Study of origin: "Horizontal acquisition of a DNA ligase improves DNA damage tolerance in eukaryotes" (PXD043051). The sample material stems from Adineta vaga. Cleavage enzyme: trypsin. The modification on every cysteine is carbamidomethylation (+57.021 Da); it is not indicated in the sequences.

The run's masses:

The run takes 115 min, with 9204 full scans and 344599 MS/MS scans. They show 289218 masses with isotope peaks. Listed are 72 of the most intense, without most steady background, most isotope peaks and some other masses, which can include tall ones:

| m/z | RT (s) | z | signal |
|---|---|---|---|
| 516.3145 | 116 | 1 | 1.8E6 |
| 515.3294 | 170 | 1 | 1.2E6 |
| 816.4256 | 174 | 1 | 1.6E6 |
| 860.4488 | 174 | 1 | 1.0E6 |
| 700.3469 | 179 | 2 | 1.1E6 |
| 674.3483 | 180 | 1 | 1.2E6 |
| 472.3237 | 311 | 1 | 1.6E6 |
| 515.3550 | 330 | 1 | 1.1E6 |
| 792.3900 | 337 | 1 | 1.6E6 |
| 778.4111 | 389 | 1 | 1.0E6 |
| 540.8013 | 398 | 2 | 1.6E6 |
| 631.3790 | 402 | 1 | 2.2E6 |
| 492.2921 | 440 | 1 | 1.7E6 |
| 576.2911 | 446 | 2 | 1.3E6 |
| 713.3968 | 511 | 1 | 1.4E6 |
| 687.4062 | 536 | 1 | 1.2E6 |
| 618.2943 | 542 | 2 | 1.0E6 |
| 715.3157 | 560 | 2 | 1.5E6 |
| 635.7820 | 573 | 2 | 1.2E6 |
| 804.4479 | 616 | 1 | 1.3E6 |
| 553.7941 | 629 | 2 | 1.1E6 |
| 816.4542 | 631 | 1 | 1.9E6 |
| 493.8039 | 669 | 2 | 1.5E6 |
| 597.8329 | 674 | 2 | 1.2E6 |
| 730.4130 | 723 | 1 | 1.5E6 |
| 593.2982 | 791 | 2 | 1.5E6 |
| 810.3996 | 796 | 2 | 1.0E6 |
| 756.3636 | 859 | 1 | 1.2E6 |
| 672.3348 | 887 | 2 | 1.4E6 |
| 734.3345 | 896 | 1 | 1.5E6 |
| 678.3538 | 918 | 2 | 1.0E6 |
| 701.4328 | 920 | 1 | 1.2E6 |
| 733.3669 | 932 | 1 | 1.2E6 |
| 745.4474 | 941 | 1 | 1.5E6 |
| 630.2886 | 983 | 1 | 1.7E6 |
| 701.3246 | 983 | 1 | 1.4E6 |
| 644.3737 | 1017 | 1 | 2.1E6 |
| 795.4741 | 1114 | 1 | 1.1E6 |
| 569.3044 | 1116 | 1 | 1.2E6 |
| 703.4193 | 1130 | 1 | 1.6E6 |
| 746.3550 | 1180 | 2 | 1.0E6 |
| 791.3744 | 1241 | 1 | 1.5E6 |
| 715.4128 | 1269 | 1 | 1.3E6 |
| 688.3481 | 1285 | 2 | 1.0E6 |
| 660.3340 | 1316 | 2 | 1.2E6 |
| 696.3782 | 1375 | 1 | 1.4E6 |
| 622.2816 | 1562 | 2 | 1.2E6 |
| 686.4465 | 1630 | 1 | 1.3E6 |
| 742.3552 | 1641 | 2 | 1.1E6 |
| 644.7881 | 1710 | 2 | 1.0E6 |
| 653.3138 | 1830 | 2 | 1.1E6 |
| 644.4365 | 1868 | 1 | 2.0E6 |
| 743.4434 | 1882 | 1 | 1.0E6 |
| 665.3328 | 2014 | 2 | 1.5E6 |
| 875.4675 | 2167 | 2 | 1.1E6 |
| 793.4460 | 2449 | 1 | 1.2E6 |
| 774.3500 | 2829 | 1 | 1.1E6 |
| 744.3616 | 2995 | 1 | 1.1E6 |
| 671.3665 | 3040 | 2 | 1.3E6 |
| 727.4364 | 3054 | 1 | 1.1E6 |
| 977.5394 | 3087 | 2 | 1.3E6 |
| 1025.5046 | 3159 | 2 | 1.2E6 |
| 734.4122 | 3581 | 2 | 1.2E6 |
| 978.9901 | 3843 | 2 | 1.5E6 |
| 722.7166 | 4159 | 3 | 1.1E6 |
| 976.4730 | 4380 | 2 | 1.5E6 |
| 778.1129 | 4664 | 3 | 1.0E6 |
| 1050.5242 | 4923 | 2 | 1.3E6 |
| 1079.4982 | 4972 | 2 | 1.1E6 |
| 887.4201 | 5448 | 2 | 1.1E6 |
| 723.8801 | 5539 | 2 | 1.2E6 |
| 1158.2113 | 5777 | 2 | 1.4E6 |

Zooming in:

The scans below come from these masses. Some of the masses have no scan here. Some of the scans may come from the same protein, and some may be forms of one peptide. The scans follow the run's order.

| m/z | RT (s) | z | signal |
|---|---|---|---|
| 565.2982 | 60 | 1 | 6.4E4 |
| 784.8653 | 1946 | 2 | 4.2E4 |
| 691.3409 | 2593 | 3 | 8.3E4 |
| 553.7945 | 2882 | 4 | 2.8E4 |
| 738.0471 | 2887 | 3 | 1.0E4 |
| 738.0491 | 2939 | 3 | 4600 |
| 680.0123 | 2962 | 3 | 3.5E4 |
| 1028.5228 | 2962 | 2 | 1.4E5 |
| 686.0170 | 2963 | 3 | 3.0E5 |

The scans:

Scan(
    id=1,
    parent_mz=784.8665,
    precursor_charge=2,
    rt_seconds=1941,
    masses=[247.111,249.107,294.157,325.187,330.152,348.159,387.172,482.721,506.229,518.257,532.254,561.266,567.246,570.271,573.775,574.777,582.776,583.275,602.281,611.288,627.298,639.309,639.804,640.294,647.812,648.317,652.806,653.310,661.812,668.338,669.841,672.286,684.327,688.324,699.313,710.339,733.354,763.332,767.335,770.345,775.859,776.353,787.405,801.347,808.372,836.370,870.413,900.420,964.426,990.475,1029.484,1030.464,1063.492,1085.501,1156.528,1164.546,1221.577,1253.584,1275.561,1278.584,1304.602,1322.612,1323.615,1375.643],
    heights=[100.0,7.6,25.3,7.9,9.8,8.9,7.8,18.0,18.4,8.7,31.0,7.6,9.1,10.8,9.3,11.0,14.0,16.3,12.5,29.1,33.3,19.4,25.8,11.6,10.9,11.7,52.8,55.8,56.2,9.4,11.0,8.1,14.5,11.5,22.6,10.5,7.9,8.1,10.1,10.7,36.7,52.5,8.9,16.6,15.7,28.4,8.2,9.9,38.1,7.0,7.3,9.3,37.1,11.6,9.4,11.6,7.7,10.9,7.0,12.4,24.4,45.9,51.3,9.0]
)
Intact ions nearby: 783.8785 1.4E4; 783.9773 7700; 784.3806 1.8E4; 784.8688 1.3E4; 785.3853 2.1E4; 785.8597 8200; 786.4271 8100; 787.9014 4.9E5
Proposed peptides:
- GHVFEEHQVTGTPM (99%)
From: Tr-type G domain-containing protein (IZO911_LOCUS27086, A0A814UJL4, Adineta steineri)
Peak identities: 247.111 y2, 348.159 y3, 506.229 y5, 733.354 y7, 870.413 y8, 1275.561 y11, 294.157 b3, 570.271 b5, 699.313 b6, 836.370 b7, 964.426 b8, 482.721 b8 2+, 1063.492 b9, 532.254 b9 2+, 1164.546 b10, 582.776 b10 2+, 1221.577 b11, 611.288 b11 2+, 1322.612 b12, 661.812 b12 2+, 710.339 b13 2+, 330.152 y3-H2O, 387.172 y4-H2O, 573.775 b10-H2O 2+, 602.281 b11-H2O 2+, 1304.602 b12-H2O, 652.806 b12-H2O 2+, 808.372 a7, 775.859 parent-H2O 2+, 776.353 parent-NH3 2+, 583.275 b10 2+ isotope, 653.310 b12-H2O 2+ isotope, 1323.615 b12 isotope

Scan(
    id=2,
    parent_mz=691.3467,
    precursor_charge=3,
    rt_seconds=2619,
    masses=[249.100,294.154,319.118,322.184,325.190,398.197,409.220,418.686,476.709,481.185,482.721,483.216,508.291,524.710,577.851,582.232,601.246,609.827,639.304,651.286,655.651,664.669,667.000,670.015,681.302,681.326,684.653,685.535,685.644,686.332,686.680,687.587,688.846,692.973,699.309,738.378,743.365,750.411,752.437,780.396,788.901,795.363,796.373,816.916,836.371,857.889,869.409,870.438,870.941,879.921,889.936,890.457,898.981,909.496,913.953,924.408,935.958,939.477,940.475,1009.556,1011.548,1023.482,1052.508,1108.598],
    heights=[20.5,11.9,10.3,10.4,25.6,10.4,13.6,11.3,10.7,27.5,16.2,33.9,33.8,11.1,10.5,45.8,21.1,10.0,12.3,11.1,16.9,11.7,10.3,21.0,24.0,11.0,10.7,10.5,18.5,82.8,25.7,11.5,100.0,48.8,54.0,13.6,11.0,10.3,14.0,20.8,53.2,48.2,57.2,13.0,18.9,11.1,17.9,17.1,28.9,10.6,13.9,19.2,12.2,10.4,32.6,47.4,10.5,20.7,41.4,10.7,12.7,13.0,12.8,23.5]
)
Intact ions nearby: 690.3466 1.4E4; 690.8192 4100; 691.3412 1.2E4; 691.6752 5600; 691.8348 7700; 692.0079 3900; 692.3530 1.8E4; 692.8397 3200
Against scan 1, the neutral mass is about 503.30 Da heavier. Shared peaks include that scan's b3, b6, b7 and b8 2+. Moved by the same mass: that scan's y2 to 750.411 (y6 here).
Proposed peptides:
- GHVFEEHQVTGTPM[Oxidation]FIVK (90%)
From: Tr-type G domain-containing protein (IZO911_LOCUS27086, A0A814UJL4, Adineta steineri)
Peak identities: 750.411 y6, 1009.556 y9, 1108.598 y10, 889.936 y15 2+, 939.477 y16 2+, 294.154 b3, 699.309 b6, 836.371 b7, 418.686 b7 2+, 482.721 b8 2+, 609.827 y11-H2O 2+, 743.365 y13-NH3 2+, 681.302 b6-H2O, 670.015 parent-CH4SO 3+

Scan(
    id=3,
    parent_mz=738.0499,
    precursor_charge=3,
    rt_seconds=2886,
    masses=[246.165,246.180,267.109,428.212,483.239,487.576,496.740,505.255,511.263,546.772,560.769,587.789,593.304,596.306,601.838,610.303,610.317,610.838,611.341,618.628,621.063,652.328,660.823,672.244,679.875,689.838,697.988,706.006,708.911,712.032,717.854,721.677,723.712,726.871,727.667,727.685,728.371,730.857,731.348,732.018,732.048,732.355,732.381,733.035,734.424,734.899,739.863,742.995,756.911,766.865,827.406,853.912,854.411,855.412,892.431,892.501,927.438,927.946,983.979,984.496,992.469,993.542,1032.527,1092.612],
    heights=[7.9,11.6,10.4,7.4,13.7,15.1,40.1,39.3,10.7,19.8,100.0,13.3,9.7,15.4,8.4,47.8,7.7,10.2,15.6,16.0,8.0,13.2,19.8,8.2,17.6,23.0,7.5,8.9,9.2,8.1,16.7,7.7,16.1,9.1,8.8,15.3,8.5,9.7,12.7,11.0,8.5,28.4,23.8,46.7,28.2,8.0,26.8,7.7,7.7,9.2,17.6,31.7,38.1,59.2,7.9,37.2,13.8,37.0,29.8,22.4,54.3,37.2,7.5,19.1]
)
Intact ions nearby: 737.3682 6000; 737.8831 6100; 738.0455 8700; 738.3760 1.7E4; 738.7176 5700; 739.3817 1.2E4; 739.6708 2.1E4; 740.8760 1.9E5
Proposed peptides:
- RGHVFEEHQVTGTPMFIVK (99%)
From: Tr-type G domain-containing protein (IZO911_LOCUS27086, A0A814UJL4, Adineta steineri)
Peak identities: 246.180 y2, 734.424 y6, 892.501 y8, 993.542 y9, 1092.612 y10, 610.838 y11 2+, 855.412 b7, 428.212 b7 2+, 992.469 b8, 496.740 b8 2+, 560.769 b9 2+, 610.303 b10 2+, 660.823 b11 2+, 739.863 b13 2+, 853.912 b15 2+, 927.438 b16 2+, 983.979 b17 2+, 601.838 y11-H2O 2+, 734.899 y13-H2O 2+, 730.857 b13-H2O 2+, 731.348 b13-NH3 2+, 732.048 parent-H2O 3+, 732.381 parent-NH3 3+, 267.109 int EH, 854.411 b15 2+ isotope

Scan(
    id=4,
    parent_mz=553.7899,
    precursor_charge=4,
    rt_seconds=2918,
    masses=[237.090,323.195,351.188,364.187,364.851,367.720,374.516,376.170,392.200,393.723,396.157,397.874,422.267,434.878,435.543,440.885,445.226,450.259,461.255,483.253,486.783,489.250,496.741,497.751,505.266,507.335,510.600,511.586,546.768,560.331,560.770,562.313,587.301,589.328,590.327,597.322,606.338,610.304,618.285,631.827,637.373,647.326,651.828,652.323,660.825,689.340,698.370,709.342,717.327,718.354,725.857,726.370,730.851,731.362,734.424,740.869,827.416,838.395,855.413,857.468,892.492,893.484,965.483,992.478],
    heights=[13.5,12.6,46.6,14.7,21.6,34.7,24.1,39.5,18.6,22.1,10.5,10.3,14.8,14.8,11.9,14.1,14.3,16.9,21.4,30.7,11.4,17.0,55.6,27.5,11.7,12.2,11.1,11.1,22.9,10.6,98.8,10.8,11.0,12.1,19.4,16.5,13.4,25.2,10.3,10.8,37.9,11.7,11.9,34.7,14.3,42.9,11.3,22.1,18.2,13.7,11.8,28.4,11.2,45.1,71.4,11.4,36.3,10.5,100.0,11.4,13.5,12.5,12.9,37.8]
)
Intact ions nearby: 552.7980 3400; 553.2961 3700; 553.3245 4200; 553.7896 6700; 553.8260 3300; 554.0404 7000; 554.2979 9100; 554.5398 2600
The same neutral mass as scan 3, in a different charge state. Recurring here: that scan's b7, b8, b8 2+, b9 2+, b10 2+, b11 2+, y6 and y8.
Proposed peptides:
- RGHVFEEHQVTGTPMFIVK (99%)
From: Tr-type G domain-containing protein (IZO911_LOCUS27086, A0A814UJL4, Adineta steineri)
Peak identities: 637.373 y5, 734.424 y6, 367.720 y6 2+, 892.492 y8, 351.188 b3, 450.259 b4, 597.322 b5, 726.370 b6, 855.413 b7, 992.478 b8, 496.741 b8 2+, 560.770 b9 2+, 610.304 b10 2+, 660.825 b11 2+, 440.885 b11 3+, 689.340 b12 2+, 709.342 b6-NH3, 838.395 b7-NH3, 651.828 b11-H2O 2+, 652.323 b11-NH3 2+, 730.851 b13-H2O 2+, 731.362 b13-NH3 2+, 323.195 a3, 827.416 a7, 376.170 int PMF, 392.200 int MFI

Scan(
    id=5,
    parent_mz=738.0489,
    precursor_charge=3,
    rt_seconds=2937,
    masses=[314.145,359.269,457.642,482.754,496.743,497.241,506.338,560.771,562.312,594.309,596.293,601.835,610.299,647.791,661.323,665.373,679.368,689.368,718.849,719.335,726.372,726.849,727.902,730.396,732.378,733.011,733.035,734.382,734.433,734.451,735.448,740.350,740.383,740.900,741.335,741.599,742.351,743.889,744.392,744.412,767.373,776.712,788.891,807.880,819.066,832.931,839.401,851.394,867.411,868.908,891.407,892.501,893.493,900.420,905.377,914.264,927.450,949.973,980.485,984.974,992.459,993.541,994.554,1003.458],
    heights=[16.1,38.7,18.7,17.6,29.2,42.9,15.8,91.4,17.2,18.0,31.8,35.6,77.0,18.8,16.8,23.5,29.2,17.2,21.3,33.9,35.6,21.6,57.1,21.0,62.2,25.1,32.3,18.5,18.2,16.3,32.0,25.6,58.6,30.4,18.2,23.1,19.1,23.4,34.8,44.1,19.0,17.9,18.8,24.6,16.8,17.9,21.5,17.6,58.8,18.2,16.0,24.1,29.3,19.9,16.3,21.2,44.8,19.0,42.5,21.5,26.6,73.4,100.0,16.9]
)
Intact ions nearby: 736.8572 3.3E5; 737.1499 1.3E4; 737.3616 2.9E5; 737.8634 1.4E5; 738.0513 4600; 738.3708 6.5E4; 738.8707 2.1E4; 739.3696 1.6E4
The same precursor as scan 3. Shared peaks include scan 3's b8, b8 2+, b9 2+, b10 2+, b16 2+, y6, y8 and y9.
Proposed peptides:
- RGHVFEEHQVTGTPMFIVK (99%)
From: Tr-type G domain-containing protein (IZO911_LOCUS27086, A0A814UJL4, Adineta steineri)
Peak identities: 359.269 y3, 506.338 y4, 734.433 y6, 892.501 y8, 993.541 y9, 679.368 y12 2+, 743.889 y13 2+, 726.372 b6, 992.459 b8, 496.743 b8 2+, 560.771 b9 2+, 610.299 b10 2+, 927.450 b16 2+, 601.835 y11-H2O 2+, 732.378 parent-NH3 3+, 744.392 y13 2+ isotope

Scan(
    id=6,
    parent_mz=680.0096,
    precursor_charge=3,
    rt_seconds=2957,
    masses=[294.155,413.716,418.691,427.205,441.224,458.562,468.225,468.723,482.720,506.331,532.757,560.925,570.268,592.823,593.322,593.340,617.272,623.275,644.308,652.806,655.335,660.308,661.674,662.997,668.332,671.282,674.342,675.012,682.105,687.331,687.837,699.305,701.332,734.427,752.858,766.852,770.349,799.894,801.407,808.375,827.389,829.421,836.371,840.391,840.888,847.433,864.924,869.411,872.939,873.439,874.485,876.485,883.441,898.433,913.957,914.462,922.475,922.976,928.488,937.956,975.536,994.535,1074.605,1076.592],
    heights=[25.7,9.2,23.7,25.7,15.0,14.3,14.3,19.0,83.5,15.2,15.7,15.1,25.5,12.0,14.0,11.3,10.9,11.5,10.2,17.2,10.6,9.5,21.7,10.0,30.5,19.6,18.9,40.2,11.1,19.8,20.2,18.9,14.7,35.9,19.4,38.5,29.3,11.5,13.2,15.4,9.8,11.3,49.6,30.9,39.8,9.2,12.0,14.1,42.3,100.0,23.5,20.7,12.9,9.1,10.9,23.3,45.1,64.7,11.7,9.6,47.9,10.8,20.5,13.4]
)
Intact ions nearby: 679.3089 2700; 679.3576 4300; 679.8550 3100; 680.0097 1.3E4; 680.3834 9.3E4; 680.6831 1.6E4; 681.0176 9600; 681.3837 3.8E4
Compared with scan 2, this peptide measures about 34.01 Da lighter. Shared peaks include scan 2's b3, b6, b7, b7 2+ and b8 2+. Shifted by that mass, divided by the ion's charge: that scan's y9 to 975.536, y10 to 1074.605, y15 2+ to 872.939, y16 2+ to 922.475.
Proposed peptides:
- GHVFEEHQVTGT[Dehydrated]PMFIVK (75%)
- GHVFEEHQVT[Dehydrated]GTPMFIVK (10%)
Too few site-determining ions to place the modification firmly.
From: Tr-type G domain-containing protein (IZO911_LOCUS27086, A0A814UJL4, Adineta steineri)
Peak identities (top candidate): 506.331 y4, 734.427 y6, 874.485 y8, 975.536 y9, 1074.605 y10, 872.939 y15 2+, 922.475 y16 2+, 294.155 b3, 441.224 b4, 570.268 b5, 699.305 b6, 836.371 b7, 418.691 b7 2+, 482.720 b8 2+, 652.806 b12 2+, 701.332 b13 2+, 766.852 b14 2+, 840.391 b15 2+, 592.823 y11-H2O 2+, 593.322 y11-NH3 2+, 913.957 y16-NH3 2+, 937.956 b17-NH3 2+, 808.375 a7, 674.342 parent-NH3 3+, 840.888 b15 2+ isotope, 914.462 y16-NH3 2+ isotope, 922.976 y16 2+ isotope

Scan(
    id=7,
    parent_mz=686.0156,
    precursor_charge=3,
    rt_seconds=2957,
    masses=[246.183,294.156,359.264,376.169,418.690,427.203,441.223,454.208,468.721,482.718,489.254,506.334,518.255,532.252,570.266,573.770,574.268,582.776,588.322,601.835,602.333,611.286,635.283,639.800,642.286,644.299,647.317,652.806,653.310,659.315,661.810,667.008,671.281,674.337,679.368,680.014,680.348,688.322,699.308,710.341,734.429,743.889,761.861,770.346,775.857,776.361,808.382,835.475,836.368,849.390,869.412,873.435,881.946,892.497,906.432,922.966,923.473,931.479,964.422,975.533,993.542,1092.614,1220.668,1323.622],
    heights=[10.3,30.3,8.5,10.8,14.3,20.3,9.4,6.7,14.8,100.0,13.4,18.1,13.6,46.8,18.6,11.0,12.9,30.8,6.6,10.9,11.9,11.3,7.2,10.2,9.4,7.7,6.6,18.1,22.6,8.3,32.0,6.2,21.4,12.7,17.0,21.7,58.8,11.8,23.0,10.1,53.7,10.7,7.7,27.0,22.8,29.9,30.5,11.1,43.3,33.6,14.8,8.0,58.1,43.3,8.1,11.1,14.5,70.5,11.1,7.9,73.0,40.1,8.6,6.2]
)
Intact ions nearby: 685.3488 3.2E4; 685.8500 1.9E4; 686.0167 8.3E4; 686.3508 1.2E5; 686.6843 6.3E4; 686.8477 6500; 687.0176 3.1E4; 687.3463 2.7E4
Against scan 2, the neutral mass is about 15.99 Da lighter. Recurring here: scan 2's b3, b6, b7, b7 2+ and b8 2+. Moved by the same mass, divided by the ion's charge: scan 2's y6 to 734.429, y9 to 993.542, y10 to 1092.614, y15 2+ to 881.946, y16 2+ to 931.479.
Proposed peptides:
- GHVFEEHQVTGTPMFIVK (99%)
From: Tr-type G domain-containing protein (IZO911_LOCUS27086, A0A814UJL4, Adineta steineri)
Peak identities: 246.183 y2, 359.264 y3, 506.334 y4, 734.429 y6, 835.475 y7, 892.497 y8, 993.542 y9, 1092.614 y10, 1220.668 y11, 679.368 y12 2+, 743.889 y13 2+, 881.946 y15 2+, 931.479 y16 2+, 667.008 y17 3+, 294.156 b3, 441.223 b4, 570.266 b5, 699.308 b6, 836.368 b7, 418.690 b7 2+, 964.422 b8, 482.718 b8 2+, 532.252 b9 2+, 582.776 b10 2+, 611.286 b11 2+, 661.810 b12 2+, 710.341 b13 2+, 775.857 b14 2+, 849.390 b15 2+, 975.533 y9-H2O, 601.835 y11-H2O 2+, 873.435 y15-NH3 2+, 922.966 y16-NH3 2+, 573.770 b10-H2O 2+, 574.268 b10-NH3 2+, 652.806 b12-H2O 2+, 680.014 parent-H2O 3+, 376.169 int PMF, 489.254 int PMFI, 588.322 int PMFIV, 602.333 y11-H2O 2+ isotope, 653.310 b12-H2O 2+ isotope, 776.361 b14 2+ isotope, 923.473 y16-NH3 2+ isotope

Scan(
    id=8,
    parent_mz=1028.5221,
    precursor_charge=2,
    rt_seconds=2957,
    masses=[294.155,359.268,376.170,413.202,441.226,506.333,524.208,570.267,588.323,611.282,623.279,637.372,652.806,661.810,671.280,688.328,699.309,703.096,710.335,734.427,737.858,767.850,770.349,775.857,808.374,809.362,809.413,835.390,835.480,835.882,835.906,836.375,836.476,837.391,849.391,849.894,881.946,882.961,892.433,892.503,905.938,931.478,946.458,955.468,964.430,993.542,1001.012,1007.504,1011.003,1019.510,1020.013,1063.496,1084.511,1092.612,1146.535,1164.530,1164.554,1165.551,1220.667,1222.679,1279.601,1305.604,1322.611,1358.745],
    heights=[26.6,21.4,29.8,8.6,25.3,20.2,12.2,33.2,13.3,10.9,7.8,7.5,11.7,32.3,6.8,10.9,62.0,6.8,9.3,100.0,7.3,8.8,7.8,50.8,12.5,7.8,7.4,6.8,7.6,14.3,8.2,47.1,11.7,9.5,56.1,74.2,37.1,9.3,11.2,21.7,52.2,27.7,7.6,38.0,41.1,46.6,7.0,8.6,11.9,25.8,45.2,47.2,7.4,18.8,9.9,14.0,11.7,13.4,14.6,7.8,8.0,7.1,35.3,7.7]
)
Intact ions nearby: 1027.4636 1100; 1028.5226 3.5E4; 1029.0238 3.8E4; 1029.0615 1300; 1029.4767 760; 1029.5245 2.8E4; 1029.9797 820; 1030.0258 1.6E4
The same neutral mass as scan 7, at another charge and at about the same time. Recurring here: scan 7's y6, y7, y8, y9, y10, y11, y15 2+ and y16 2+.
Proposed peptides:
- GHVFEEHQVTGTPMFIVK (99%)
From: Tr-type G domain-containing protein (IZO911_LOCUS27086, A0A814UJL4, Adineta steineri)
Peak identities: 359.268 y3, 506.333 y4, 637.372 y5, 734.427 y6, 835.480 y7, 892.503 y8, 993.542 y9, 1092.612 y10, 1220.667 y11, 881.946 y15 2+, 931.478 y16 2+, 294.155 b3, 441.226 b4, 570.267 b5, 699.309 b6, 836.375 b7, 964.430 b8, 1063.496 b9, 1164.554 b10, 611.282 b11 2+, 1322.611 b12, 661.810 b12 2+, 710.335 b13 2+, 775.857 b14 2+, 849.391 b15 2+, 905.938 b16 2+, 955.468 b17 2+, 1146.535 b10-H2O, 652.806 b12-H2O 2+, 946.458 b17-H2O 2+, 808.374 a7, 1019.510 parent-H2O 2+, 1020.013 parent-NH3 2+, 376.170 int PMF, 524.208 int EEHQ, 588.323 int PMFIV, 849.894 b15 2+ isotope, 1165.551 b10 isotope

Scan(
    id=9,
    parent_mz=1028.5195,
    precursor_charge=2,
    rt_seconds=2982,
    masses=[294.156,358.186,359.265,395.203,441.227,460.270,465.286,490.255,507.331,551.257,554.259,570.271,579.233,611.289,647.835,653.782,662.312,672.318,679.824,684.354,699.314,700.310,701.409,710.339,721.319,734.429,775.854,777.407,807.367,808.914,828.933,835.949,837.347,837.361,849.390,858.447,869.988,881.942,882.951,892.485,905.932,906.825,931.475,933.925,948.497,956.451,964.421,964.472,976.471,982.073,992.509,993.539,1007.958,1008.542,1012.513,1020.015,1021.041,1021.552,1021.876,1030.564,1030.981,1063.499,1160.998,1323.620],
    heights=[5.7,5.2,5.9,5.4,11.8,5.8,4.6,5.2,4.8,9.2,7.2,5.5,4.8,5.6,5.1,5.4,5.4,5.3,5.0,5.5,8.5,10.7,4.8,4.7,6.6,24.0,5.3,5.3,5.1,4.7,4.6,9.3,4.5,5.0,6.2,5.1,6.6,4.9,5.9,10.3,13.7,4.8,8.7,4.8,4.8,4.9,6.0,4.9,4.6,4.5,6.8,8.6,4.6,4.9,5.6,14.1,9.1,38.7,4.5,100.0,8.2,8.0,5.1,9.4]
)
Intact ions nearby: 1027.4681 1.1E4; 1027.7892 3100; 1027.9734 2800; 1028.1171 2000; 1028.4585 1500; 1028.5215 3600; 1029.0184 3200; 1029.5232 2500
The same neutral mass as scan 7, in a different charge state and at about the same time. The peaks in common include scan 7's b14 2+, b15 2+, y3, y6, y8, y9, y15 2+ and y16 2+.
Proposed peptides:
- GHVFEEHQVTGTPMFIVK (99%)
From: Tr-type G domain-containing protein (IZO911_LOCUS27086, A0A814UJL4, Adineta steineri)
Peak identities: 359.265 y3, 734.429 y6, 892.485 y8, 993.539 y9, 881.942 y15 2+, 931.475 y16 2+, 294.156 b3, 441.227 b4, 570.271 b5, 699.314 b6, 964.421 b8, 1063.499 b9, 611.289 b11 2+, 710.339 b13 2+, 775.854 b14 2+, 849.390 b15 2+, 905.932 b16 2+, 1020.015 parent-NH3 2+

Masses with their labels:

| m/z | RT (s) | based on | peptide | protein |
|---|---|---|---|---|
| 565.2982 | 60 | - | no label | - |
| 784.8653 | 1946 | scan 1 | GHVFEEHQVTGTPM | Tr-type G domain-containing protein (A0A814UJL4) |
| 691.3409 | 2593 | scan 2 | GHVFEEHQVTGTPM[Oxidation]FIVK | Tr-type G domain-containing protein (A0A814UJL4) |
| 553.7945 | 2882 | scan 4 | RGHVFEEHQVTGTPMFIVK | Tr-type G domain-containing protein (A0A814UJL4) |
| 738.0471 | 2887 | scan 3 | RGHVFEEHQVTGTPMFIVK | Tr-type G domain-containing protein (A0A814UJL4) |
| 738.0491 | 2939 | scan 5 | RGHVFEEHQVTGTPMFIVK | Tr-type G domain-containing protein (A0A814UJL4) |
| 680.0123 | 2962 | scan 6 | GHVFEEHQVTGT[Dehydrated]PMFIVK (site uncertain) | Tr-type G domain-containing protein (A0A814UJL4) |
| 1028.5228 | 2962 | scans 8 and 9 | GHVFEEHQVTGTPMFIVK | Tr-type G domain-containing protein (A0A814UJL4) |
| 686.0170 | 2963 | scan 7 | GHVFEEHQVTGTPMFIVK | Tr-type G domain-containing protein (A0A814UJL4) |

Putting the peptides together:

- Scans 1, 2, 3, 4, 5, 6, 7, 8 and 9: 3 peptides of Tr-type G domain-containing protein (IZO911_LOCUS27086, A0A814UJL4, Adineta steineri). These scans cover residues 754-772 of its 845 residues.